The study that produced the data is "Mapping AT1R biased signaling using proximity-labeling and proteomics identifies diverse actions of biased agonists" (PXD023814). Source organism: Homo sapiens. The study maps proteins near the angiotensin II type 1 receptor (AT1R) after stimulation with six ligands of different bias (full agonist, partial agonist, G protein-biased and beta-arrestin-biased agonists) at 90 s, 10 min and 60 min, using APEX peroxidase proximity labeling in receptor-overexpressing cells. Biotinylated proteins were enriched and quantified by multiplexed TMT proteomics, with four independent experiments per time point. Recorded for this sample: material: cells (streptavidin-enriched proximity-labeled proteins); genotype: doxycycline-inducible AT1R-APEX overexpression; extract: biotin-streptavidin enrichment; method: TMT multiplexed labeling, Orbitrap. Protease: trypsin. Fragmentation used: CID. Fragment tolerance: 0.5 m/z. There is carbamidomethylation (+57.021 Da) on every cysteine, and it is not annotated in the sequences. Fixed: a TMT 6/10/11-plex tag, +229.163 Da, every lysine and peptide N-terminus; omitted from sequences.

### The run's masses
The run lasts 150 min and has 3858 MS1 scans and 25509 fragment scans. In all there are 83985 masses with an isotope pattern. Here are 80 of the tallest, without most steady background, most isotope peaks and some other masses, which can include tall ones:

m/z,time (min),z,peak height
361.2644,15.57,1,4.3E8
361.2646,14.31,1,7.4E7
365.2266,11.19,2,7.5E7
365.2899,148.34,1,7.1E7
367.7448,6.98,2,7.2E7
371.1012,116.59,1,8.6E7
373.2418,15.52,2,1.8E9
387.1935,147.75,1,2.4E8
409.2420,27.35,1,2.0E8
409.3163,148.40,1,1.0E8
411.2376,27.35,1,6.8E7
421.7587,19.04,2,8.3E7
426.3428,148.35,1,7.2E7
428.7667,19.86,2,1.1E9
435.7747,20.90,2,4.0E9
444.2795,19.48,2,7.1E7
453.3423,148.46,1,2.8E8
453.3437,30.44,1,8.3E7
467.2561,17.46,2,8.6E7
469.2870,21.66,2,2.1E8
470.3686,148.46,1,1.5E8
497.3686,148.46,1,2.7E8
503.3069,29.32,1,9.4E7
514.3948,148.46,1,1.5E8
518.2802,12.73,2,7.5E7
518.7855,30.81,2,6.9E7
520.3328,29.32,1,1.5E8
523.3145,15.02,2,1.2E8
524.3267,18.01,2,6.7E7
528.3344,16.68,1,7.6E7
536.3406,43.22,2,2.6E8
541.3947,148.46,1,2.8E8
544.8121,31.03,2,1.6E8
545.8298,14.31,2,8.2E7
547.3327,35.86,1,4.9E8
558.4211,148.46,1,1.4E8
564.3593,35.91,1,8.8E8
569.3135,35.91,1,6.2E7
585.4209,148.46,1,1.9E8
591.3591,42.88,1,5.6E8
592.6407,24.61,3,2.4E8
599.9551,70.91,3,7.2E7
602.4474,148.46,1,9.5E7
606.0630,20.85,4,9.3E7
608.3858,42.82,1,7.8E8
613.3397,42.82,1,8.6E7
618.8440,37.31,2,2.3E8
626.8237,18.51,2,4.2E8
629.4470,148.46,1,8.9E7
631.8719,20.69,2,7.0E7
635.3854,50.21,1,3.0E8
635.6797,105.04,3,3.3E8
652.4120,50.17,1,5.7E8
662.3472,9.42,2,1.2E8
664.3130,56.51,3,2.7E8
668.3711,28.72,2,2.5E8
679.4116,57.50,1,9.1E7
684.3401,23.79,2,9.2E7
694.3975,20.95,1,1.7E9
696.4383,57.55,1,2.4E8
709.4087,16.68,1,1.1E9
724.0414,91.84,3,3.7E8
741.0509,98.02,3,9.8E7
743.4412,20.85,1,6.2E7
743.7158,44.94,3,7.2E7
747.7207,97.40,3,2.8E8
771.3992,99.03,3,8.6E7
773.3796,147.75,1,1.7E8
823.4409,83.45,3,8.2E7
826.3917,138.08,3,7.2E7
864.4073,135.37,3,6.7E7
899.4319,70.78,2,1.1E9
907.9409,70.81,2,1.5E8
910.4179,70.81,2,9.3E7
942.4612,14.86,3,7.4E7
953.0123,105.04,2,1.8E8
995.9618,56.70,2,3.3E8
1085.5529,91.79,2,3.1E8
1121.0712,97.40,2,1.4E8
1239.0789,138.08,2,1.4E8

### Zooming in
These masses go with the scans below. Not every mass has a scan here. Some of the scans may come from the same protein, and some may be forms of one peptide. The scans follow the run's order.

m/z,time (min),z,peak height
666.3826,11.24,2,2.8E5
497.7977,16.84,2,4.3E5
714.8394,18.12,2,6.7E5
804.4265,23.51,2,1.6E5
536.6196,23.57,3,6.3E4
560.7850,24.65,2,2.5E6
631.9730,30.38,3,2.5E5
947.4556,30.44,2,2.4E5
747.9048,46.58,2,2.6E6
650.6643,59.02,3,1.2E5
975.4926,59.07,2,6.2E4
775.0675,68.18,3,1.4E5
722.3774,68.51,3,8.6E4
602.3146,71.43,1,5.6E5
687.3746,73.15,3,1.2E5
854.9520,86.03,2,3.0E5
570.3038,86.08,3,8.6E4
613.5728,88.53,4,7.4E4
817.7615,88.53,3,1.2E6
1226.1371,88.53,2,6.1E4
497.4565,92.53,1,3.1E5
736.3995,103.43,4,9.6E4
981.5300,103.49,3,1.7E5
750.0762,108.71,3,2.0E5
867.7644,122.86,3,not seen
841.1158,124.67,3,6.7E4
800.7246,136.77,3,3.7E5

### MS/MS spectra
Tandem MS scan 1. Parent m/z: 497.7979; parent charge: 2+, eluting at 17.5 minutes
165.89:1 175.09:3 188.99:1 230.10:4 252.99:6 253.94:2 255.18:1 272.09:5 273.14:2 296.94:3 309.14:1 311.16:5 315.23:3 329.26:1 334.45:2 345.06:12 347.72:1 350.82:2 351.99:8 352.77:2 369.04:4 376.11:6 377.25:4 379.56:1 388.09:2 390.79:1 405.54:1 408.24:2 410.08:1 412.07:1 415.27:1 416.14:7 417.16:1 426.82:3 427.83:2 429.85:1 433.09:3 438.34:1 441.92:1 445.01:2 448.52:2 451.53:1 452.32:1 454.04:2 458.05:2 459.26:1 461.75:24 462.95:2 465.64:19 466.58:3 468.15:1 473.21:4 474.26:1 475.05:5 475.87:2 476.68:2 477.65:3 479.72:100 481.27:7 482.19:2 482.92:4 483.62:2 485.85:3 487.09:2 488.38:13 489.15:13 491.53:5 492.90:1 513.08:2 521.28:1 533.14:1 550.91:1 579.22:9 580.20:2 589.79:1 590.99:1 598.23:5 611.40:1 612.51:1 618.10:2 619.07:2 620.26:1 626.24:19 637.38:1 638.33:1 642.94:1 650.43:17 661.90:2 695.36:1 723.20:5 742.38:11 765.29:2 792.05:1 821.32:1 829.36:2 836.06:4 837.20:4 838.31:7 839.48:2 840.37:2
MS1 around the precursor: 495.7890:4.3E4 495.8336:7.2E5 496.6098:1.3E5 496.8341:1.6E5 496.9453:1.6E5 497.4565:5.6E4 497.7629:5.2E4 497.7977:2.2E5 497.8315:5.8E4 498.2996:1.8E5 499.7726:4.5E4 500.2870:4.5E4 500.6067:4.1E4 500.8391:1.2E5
ID: DAPLPPR [99%]
Fragment assignments: {"175.09": "y1", "272.09": "y2", "345.06": "b1", "351.99": "y3-NH3", "369.04": "y3", "416.14": "b2", "417.16": "b2+i", "488.38": "prec-H2O^2", "579.22": "y5", "580.20": "y5+i", "598.23": "a4", "626.24": "b4", "650.43": "y6"}

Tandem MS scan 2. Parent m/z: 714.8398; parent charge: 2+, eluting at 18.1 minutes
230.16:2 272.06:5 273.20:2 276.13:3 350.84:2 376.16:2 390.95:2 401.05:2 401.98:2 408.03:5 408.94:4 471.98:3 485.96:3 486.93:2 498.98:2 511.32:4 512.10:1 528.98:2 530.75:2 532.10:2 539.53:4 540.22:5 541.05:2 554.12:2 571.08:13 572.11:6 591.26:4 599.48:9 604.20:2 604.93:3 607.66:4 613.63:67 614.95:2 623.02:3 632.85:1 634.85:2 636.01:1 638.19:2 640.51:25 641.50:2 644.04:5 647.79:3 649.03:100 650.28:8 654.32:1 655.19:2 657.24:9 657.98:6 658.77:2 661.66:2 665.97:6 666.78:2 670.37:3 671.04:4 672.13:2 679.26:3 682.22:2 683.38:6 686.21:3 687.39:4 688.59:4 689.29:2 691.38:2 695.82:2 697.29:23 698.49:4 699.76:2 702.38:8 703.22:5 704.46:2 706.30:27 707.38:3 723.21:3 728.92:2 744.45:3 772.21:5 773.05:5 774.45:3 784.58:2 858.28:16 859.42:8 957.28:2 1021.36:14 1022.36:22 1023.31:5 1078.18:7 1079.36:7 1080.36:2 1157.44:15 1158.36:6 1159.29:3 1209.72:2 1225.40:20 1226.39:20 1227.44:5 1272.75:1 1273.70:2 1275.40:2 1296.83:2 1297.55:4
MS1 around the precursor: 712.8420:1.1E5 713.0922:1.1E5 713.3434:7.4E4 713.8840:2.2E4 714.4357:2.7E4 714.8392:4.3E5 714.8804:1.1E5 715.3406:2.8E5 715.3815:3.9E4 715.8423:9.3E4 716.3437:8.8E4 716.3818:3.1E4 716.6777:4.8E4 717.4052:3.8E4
ID: GNAGQSNYGFAN [99%]
Fragment assignments: {"401.05": "b2", "408.03": "y4", "571.08": "y5", "572.11": "y5+i", "657.24": "b5", "772.21": "y7", "858.28": "b7", "859.42": "b7+i", "957.28": "y9", "1021.36": "b8", "1225.40": "b10", "1226.39": "b10+i"}

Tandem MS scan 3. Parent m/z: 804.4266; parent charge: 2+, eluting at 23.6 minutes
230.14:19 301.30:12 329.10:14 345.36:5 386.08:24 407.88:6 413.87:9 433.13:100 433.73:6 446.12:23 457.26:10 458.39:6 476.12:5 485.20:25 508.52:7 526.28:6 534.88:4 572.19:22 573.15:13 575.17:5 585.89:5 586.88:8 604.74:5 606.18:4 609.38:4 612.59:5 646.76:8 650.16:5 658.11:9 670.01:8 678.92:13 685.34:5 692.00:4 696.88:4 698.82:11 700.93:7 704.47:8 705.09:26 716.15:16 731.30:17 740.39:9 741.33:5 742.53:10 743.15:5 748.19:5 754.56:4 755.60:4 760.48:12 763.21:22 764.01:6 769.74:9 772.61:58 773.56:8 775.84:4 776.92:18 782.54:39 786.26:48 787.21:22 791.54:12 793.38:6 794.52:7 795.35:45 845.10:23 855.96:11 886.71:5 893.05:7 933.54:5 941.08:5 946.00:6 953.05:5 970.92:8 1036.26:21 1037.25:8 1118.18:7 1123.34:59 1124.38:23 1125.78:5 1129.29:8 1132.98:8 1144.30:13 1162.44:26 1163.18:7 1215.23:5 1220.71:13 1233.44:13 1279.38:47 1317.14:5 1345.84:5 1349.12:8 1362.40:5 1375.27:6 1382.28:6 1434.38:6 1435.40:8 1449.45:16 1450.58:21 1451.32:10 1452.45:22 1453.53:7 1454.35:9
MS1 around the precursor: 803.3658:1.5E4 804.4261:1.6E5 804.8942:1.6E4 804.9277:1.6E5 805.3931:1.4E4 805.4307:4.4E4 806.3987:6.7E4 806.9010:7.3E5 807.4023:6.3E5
ID: VGVSGSETSEALSR [99%]
Fragment assignments: {"329.10": "b1", "386.08": "b2", "446.12": "y4", "457.26": "a3", "485.20": "b3", "572.19": "b4", "575.17": "y5", "716.15": "b6", "763.21": "y7", "795.35": "prec-H2O^2", "1036.26": "y10", "1037.25": "y10+i", "1123.34": "y11", "1124.38": "y11+i", "1162.44": "b10", "1233.44": "b11", "1279.38": "y13"}

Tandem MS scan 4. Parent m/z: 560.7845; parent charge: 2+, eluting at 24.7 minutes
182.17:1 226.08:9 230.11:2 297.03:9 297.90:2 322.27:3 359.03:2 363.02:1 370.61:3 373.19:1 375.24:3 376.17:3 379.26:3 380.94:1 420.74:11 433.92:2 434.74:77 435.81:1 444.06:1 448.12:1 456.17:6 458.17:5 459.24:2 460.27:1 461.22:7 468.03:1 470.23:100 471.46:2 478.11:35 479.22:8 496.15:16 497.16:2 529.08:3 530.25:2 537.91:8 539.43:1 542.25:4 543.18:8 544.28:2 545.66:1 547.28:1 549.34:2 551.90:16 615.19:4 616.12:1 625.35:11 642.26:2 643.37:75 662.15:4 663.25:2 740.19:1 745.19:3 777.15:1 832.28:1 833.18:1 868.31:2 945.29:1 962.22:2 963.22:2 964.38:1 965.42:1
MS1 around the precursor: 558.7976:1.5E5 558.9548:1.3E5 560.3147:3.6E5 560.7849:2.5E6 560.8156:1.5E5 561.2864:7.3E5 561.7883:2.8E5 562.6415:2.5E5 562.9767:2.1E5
ID: EHFPQAY [99%]
Fragment assignments: {"359.03": "b1", "434.74": "b5^2", "470.23": "b6^2", "478.11": "y4", "479.22": "y4+i", "496.15": "b2", "497.16": "b2+i", "551.90": "prec-H2O^2", "615.19": "a3", "625.35": "y5 or b3-H2O", "643.37": "b3", "745.19": "y6-NH3", "868.31": "b5"}

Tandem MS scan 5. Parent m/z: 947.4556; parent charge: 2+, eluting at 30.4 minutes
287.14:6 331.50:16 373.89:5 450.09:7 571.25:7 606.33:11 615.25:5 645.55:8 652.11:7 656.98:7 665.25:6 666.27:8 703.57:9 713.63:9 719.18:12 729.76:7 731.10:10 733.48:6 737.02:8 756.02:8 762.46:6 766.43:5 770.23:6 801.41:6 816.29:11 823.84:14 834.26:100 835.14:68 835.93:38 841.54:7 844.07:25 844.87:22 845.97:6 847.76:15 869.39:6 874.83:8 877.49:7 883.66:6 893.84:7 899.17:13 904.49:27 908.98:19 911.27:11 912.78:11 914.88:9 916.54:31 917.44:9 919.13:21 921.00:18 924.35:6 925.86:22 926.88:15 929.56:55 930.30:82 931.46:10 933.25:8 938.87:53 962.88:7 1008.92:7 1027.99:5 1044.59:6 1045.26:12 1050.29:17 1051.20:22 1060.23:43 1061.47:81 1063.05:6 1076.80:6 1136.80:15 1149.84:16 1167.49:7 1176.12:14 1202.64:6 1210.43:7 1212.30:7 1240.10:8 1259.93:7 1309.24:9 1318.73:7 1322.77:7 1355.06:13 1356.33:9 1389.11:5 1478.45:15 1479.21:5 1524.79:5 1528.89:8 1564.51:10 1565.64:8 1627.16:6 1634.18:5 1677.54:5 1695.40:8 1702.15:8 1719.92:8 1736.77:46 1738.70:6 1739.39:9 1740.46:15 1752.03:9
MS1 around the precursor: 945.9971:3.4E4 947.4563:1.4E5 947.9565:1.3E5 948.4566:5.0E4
ID: TSSTLDSEGTFNSYR [95%]
Fragment assignments: {"606.33": "b4", "719.18": "b5", "770.23": "y6-NH3", "816.29": "b6-H2O", "834.26": "b6", "835.14": "b6+i", "844.07": "y7", "1050.29": "b8", "1060.23": "y9"}

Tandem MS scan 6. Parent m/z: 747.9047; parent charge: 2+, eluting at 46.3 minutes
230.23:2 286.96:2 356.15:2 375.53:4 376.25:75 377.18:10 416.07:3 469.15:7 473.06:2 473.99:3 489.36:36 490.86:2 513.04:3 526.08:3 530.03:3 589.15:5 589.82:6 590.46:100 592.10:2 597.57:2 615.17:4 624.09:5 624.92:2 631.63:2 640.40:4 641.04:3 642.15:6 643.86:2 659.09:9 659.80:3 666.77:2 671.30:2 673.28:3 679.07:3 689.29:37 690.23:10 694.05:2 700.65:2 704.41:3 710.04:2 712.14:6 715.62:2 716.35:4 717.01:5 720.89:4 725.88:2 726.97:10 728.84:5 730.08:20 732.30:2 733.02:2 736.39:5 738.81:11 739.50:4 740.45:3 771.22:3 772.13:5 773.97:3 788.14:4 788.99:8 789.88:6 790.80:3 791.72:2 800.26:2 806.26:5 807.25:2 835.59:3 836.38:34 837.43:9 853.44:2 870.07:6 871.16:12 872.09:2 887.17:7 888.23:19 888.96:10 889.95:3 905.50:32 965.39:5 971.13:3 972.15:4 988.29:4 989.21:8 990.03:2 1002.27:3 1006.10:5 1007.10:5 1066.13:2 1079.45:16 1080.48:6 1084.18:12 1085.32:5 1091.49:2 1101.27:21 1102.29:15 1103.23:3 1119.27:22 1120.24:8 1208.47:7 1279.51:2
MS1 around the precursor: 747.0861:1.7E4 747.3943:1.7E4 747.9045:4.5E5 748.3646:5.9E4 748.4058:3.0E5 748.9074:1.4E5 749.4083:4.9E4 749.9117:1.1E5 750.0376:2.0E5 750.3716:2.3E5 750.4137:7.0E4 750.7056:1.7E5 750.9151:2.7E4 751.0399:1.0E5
ID: no reliable match

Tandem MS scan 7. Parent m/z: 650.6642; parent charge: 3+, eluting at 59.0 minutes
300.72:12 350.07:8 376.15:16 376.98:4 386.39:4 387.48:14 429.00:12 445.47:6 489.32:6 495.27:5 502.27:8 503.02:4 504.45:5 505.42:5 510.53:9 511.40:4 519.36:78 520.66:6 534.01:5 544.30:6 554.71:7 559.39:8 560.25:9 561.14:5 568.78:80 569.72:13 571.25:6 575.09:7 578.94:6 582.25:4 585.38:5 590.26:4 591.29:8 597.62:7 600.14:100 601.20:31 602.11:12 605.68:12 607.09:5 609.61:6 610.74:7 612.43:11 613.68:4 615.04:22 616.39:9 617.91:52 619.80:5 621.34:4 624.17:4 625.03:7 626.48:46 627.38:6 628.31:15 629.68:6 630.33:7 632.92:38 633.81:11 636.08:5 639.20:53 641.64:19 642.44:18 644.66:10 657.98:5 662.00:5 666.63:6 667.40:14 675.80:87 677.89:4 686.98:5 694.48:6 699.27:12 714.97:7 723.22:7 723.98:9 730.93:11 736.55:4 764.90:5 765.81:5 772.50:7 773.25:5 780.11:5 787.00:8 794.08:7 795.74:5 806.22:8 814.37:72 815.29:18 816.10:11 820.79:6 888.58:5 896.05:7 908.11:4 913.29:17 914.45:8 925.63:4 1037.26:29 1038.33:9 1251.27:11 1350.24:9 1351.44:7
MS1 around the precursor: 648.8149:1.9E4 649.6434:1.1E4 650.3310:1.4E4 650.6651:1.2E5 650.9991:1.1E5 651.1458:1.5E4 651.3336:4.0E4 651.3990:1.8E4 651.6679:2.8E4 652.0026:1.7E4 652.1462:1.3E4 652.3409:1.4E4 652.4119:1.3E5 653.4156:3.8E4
ID: FNSDTNEVDVPLNTR [99%]
Fragment assignments: {"300.72": "y5^2", "350.07": "y6^2", "519.36": "b7^2", "568.78": "b8^2", "582.25": "y5-H2O", "600.14": "y5", "601.20": "y5+i", "626.48": "b9^2", "644.66": "prec-H2O^3", "675.80": "b10^2", "699.27": "y6", "814.37": "y7", "815.29": "y7+i", "913.29": "y8", "914.45": "y8+i", "1037.26": "b7", "1038.33": "b7+i", "1251.27": "b9"}

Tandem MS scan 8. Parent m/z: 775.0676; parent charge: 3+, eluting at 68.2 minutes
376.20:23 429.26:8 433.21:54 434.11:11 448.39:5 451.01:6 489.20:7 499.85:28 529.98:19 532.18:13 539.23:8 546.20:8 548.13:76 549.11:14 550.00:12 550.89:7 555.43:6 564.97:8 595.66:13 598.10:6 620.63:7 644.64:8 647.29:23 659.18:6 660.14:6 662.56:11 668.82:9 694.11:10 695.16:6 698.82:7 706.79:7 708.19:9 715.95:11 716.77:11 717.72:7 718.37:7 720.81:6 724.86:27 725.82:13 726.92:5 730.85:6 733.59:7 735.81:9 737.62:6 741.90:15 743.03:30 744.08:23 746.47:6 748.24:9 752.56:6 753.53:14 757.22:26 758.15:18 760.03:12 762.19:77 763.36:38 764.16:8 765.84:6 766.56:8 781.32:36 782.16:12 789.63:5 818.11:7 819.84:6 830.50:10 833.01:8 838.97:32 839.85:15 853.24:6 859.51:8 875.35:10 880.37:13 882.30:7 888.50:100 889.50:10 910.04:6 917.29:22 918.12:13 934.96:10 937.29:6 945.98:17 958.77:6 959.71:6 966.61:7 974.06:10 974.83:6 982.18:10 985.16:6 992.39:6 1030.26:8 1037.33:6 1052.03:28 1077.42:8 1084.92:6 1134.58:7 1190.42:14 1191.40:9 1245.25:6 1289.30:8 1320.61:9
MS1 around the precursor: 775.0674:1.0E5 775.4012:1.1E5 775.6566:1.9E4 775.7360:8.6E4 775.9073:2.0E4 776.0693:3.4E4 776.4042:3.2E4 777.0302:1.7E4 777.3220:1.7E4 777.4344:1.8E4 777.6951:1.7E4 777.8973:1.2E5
ID: SASATGNVCIEEIDVDGK [99%]
Fragment assignments: {"376.20": "y1", "433.21": "y2", "434.11": "y2+i", "539.23": "b9^2", "546.20": "b4", "548.13": "y3", "549.11": "y3+i", "595.66": "b10^2", "647.29": "y4 or b5", "715.95": "b12-H2O^2", "724.86": "b12^2", "753.53": "y11^2", "762.19": "y5", "763.36": "y5+i", "781.32": "b13^2", "838.97": "y13^2 or b14^2", "875.35": "y6", "888.50": "b15^2", "917.29": "b8", "918.12": "b8+i", "945.98": "b16^2", "1077.42": "b9", "1190.42": "b10", "1191.40": "b10+i"}

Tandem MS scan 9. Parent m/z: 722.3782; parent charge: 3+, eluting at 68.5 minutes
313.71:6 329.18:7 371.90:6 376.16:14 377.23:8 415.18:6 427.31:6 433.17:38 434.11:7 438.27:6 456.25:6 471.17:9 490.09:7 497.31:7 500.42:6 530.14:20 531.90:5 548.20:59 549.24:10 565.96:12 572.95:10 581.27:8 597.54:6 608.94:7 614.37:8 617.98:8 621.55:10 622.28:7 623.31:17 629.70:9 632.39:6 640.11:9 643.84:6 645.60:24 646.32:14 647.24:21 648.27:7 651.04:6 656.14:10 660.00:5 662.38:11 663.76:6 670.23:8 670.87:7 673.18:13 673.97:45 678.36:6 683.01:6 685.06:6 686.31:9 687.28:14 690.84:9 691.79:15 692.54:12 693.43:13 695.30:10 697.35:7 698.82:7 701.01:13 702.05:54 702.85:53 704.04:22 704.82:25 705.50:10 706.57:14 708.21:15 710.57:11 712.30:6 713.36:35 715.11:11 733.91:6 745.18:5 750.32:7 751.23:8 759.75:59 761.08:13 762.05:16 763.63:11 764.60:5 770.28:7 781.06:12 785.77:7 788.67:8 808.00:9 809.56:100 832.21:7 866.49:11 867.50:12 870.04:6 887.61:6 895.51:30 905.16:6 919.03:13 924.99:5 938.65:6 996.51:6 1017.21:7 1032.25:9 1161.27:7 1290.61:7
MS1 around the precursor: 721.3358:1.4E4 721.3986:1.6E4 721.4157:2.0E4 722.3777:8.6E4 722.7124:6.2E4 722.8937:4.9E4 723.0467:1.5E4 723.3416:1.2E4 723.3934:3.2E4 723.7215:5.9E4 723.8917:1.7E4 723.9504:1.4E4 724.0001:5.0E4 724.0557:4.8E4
Compared with scan 8, the neutral mass is about 158.07 Da lighter. Recurring here: that scan's y1, y2 and y3. Moved by the same mass, divided by the ion's charge: that scan's b12^2 to 645.60 (b10^2 here), b13^2 to 702.05 (b11^2 here), b15^2 to 809.56 (b13^2 here).
ID: SATGNVCIEEIDVDGK [99%]
Fragment assignments: {"376.16": "y1", "415.18": "y2-H2O", "433.17": "y2", "434.11": "y2+i", "471.17": "b3-H2O", "548.20": "y3", "549.24": "y3+i", "581.27": "b9^2", "645.60": "b10^2", "647.24": "y4", "648.27": "y4+i", "693.43": "b11-H2O^2", "702.05": "b11^2", "759.75": "b12^2", "809.56": "b13^2", "895.51": "b15^2", "924.99": "y15^2", "1290.61": "b10"}

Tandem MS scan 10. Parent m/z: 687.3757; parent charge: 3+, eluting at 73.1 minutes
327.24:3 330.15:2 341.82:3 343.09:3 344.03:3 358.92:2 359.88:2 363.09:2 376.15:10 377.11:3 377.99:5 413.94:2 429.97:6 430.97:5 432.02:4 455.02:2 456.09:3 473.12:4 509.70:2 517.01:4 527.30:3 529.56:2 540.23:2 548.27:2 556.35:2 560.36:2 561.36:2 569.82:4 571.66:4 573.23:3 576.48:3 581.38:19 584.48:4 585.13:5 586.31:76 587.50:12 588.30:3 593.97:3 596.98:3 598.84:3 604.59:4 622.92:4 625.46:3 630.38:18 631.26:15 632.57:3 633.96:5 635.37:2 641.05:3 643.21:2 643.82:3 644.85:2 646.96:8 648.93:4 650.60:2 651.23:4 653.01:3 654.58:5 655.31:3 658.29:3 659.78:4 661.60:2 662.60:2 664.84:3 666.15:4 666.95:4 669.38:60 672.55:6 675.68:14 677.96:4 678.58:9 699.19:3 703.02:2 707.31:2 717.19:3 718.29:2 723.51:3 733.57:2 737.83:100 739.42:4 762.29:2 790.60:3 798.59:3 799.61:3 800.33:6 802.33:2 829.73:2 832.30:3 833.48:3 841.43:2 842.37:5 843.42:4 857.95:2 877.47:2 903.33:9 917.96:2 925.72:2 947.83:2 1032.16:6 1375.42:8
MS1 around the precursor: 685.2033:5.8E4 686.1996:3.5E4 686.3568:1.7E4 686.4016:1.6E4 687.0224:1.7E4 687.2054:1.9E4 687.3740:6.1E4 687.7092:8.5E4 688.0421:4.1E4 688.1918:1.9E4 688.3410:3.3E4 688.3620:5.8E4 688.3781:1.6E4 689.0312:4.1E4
ID: GSCIANAEEVDVPIK [99%]
Fragment assignments: {"376.15": "y1", "377.11": "y1+i", "581.38": "b9^2", "586.31": "y3", "587.50": "y3+i", "630.38": "b10^2", "646.96": "b4", "737.83": "b12^2", "800.33": "y5", "832.30": "b6", "903.33": "b7", "1375.42": "b11"}

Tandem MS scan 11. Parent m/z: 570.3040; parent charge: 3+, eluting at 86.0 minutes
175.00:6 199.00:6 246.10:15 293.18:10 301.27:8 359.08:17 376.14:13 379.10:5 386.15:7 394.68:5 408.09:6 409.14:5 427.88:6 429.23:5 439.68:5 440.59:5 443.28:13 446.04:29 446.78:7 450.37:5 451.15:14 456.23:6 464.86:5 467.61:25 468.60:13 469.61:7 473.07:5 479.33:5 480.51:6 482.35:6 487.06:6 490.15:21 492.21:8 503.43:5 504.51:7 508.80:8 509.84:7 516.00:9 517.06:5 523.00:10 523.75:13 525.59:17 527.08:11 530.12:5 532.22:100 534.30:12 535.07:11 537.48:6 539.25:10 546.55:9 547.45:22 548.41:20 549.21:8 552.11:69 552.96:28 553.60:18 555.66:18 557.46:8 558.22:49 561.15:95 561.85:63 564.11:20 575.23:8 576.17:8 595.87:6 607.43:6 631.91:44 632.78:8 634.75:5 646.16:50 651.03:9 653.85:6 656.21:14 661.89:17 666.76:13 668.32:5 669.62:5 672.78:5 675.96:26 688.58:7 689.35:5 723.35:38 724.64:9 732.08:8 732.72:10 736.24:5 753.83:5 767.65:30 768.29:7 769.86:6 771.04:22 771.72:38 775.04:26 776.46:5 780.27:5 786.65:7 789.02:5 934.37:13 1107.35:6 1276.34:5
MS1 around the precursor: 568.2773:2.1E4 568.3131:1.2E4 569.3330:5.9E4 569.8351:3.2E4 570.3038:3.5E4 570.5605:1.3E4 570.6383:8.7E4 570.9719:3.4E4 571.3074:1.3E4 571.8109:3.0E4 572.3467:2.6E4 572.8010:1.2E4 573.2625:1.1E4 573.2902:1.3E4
ID: LELADYEAESLAR [99%]
Fragment assignments: {"175.00": "y1", "246.10": "y2", "293.18": "b3^2", "359.08": "y3", "446.04": "y4", "467.61": "b6^2", "527.08": "y9^2", "532.22": "b7^2", "553.60": "y10-H2O^2", "564.11": "prec-H2O^3", "575.23": "y5", "631.91": "b9^2", "646.16": "y6", "656.21": "b4", "666.76": "b10-H2O^2", "675.96": "b10^2", "723.35": "b11-H2O^2", "732.72": "b11^2", "767.65": "b12^2", "775.04": "y7", "934.37": "b6"}

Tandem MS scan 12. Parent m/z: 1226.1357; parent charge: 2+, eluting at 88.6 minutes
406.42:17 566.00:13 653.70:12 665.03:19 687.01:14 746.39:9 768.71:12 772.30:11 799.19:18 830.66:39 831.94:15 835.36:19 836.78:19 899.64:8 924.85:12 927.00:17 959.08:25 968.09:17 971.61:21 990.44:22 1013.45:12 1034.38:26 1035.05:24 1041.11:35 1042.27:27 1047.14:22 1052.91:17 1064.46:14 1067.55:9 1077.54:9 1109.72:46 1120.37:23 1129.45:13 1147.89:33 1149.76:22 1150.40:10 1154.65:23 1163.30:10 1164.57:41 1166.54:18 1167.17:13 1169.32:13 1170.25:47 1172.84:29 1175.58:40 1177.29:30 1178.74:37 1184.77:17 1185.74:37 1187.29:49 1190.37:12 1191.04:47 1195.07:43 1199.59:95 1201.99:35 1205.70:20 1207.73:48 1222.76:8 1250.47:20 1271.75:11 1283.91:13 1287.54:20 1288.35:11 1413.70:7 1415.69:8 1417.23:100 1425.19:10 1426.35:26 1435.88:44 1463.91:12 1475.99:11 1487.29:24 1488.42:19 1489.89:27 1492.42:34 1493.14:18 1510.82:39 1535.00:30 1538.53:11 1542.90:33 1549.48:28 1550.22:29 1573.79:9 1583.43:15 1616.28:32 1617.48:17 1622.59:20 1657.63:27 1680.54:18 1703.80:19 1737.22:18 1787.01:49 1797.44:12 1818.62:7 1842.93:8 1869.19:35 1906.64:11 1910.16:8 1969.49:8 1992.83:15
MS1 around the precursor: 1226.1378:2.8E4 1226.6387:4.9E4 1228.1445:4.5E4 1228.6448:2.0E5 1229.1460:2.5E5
ID: WEAVDESELEAQAVTTSK [99%]
Fragment assignments: {"665.03": "y4", "746.39": "y5-H2O", "835.36": "y6", "959.08": "b6", "1034.38": "y8", "1163.30": "y9", "1175.58": "b8", "1492.42": "y12", "1818.62": "y15-NH3", "1906.64": "y16"}

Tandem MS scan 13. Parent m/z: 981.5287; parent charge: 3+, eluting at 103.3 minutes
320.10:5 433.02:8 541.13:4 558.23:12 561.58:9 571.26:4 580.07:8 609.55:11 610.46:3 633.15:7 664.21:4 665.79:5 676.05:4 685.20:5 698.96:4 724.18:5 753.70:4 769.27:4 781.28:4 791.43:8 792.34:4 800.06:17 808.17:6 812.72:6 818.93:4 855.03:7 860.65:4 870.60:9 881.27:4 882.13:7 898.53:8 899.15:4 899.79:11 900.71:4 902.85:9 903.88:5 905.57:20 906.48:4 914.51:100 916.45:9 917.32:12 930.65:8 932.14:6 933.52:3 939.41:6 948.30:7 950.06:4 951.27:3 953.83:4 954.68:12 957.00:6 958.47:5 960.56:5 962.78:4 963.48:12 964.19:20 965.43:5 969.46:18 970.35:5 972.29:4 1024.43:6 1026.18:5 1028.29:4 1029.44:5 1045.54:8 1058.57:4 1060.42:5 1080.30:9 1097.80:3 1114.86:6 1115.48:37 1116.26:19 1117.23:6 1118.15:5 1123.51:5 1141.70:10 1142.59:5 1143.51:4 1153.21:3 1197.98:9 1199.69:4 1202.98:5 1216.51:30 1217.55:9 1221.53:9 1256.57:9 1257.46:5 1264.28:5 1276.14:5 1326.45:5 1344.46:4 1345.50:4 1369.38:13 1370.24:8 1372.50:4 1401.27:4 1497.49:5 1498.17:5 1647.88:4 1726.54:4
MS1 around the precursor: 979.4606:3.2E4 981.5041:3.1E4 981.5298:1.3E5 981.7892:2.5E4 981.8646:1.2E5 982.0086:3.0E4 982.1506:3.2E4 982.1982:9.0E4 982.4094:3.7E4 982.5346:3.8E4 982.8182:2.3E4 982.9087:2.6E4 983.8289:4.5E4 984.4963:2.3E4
ID: VQEEAEILDIQTQTPLNDQATK [99%]
Fragment assignments: {"558.23": "a3 or y8^2", "769.27": "b5-NH3", "791.43": "y5", "792.34": "y5+i", "800.06": "b12^2", "905.57": "y6 or b14-H2O^2", "914.51": "b14^2", "963.48": "b15^2", "1115.48": "y8", "1123.51": "b8-H2O", "1141.70": "b8", "1142.59": "b8+i", "1197.98": "b19^2", "1216.51": "y9", "1217.55": "y9+i", "1256.57": "b9", "1257.46": "b9+i"}

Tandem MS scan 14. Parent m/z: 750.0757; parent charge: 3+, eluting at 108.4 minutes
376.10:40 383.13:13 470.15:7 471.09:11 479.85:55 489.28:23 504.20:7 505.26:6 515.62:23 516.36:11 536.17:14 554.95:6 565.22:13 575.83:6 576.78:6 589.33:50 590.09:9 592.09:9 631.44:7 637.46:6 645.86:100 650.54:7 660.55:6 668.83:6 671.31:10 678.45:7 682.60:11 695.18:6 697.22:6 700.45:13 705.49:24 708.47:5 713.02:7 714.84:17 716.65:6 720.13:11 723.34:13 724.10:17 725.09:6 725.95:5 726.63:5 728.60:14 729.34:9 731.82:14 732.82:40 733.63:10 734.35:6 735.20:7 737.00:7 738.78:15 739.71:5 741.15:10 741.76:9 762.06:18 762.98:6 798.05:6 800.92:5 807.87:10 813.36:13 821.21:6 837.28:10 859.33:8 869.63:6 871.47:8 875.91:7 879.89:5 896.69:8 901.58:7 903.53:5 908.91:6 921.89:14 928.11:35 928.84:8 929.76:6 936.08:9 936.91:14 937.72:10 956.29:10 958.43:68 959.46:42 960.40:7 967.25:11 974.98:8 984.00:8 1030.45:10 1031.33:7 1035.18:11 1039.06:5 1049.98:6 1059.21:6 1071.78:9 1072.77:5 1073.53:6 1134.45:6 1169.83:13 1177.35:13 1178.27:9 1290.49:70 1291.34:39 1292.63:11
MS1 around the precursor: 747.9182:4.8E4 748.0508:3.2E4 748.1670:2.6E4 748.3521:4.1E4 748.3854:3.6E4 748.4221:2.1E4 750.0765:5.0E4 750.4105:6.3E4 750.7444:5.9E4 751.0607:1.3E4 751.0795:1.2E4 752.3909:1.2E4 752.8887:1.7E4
ID: DLEQDEAFIPVGESLK [99%]
Fragment assignments: {"376.10": "y1", "479.85": "y7^2", "489.28": "y2", "536.17": "y8^2", "589.33": "b8^2", "645.86": "b9^2", "697.22": "b4-H2O", "837.28": "b13^2", "928.11": "b15-H2O^2", "936.91": "b15^2", "958.43": "y7", "959.46": "y7+i", "1030.45": "b7", "1031.33": "b7+i", "1177.35": "b8", "1178.27": "b8+i", "1290.49": "b9", "1291.34": "b9+i"}

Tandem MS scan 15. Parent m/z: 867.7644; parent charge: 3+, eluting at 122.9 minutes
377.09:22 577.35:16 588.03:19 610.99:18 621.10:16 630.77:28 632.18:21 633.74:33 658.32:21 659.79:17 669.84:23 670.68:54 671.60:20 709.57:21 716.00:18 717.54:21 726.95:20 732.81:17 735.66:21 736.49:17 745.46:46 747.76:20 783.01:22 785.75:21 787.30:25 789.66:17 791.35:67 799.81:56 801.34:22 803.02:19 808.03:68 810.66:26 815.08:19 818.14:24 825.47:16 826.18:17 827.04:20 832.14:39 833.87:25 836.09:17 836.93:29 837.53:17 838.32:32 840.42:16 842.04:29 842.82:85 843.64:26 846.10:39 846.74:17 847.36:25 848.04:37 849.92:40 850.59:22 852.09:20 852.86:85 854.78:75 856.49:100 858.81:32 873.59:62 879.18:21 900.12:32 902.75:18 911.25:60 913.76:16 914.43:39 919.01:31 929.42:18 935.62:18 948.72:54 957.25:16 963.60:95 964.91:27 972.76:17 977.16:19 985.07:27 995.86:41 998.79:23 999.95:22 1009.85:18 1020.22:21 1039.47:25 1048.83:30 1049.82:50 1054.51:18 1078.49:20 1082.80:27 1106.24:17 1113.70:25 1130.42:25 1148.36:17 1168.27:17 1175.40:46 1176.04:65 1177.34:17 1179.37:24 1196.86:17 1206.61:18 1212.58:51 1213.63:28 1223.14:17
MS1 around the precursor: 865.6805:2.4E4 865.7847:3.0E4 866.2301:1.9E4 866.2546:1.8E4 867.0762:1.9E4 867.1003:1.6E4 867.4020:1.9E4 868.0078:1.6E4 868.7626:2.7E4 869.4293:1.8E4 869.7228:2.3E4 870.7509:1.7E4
ID: no confident match

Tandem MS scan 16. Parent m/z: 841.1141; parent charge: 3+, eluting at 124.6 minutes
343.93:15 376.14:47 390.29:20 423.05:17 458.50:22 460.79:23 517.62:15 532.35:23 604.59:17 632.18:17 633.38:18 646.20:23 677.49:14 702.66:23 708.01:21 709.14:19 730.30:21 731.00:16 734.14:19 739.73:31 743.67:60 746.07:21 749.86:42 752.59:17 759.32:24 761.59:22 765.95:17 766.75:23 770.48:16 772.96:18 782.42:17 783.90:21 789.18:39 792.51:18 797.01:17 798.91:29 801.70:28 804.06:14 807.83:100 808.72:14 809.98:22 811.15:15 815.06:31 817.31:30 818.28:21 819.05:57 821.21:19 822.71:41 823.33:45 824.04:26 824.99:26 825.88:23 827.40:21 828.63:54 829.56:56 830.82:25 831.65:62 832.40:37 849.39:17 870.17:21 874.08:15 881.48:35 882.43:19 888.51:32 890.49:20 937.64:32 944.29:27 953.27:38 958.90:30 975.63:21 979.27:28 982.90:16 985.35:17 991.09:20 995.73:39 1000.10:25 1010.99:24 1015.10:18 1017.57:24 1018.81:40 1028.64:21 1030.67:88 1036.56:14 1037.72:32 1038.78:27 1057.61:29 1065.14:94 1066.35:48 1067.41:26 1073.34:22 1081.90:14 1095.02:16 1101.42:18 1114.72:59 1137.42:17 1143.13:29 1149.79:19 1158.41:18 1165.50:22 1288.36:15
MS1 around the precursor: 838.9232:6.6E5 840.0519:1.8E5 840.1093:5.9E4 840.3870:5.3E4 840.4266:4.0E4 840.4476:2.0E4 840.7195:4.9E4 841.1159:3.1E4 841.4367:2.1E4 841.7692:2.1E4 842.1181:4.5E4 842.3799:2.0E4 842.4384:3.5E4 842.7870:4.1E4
ID: no peptide assigned

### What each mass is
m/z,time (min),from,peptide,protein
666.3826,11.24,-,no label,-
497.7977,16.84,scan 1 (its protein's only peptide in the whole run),DAPLPPR,YIF1A (rests on one peptide)
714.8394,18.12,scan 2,GNAGQSNYGFAN,FASN
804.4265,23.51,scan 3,VGVSGSETSEALSR,FASN
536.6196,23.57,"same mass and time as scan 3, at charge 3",VGVSGSETSEALSR,FASN
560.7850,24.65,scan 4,EHFPQAY,PTPN23
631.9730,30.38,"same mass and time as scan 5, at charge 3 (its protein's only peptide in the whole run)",TSSTLDSEGTFNSYR,TBC1D5 (rests on one peptide)
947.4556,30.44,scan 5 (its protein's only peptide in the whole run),TSSTLDSEGTFNSYR,TBC1D5 (rests on one peptide)
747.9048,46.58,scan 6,no label,-
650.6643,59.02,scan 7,FNSDTNEVDVPLNTR,BMPR1A
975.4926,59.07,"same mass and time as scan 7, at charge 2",FNSDTNEVDVPLNTR,BMPR1A
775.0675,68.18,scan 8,SASATGNVCIEEIDVDGK,LMNB1
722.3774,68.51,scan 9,SATGNVCIEEIDVDGK,LMNB1
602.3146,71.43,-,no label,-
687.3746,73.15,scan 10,GSCIANAEEVDVPIK,EPHB2
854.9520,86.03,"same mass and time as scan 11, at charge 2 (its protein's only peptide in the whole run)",LELADYEAESLAR,RGS7 (rests on one peptide)
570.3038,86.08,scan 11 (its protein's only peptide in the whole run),LELADYEAESLAR,RGS7 (rests on one peptide)
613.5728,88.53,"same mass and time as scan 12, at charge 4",WEAVDESELEAQAVTTSK,U2SURP
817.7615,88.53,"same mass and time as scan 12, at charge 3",WEAVDESELEAQAVTTSK,U2SURP
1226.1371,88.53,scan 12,WEAVDESELEAQAVTTSK,U2SURP
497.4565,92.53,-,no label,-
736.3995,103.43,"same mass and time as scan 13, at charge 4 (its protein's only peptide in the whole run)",VQEEAEILDIQTQTPLNDQATK,AKAP5 (rests on one peptide)
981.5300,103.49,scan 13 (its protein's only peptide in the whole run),VQEEAEILDIQTQTPLNDQATK,AKAP5 (rests on one peptide)
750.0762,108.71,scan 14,DLEQDEAFIPVGESLK,BMPR1A
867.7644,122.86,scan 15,no label,-
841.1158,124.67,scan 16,no label,-
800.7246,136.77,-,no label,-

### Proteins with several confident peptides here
- Scans 2 and 3: 2 peptides of Fatty acid synthase (FASN, P49327). These scans cover residues 109-122 and 2027-2038 of its 2511 residues.
- Scans 7 and 14: 2 peptides of Bone morphogenetic protein receptor type-1A (BMPR1A, P36894). These scans cover residues 192-207 and 387-401 of its 532 residues.
- Scans 8 and 9: 2 peptides of Lamin-B1 (LMNB1, P20700). These scans cover residues 435-452 of its 586 residues.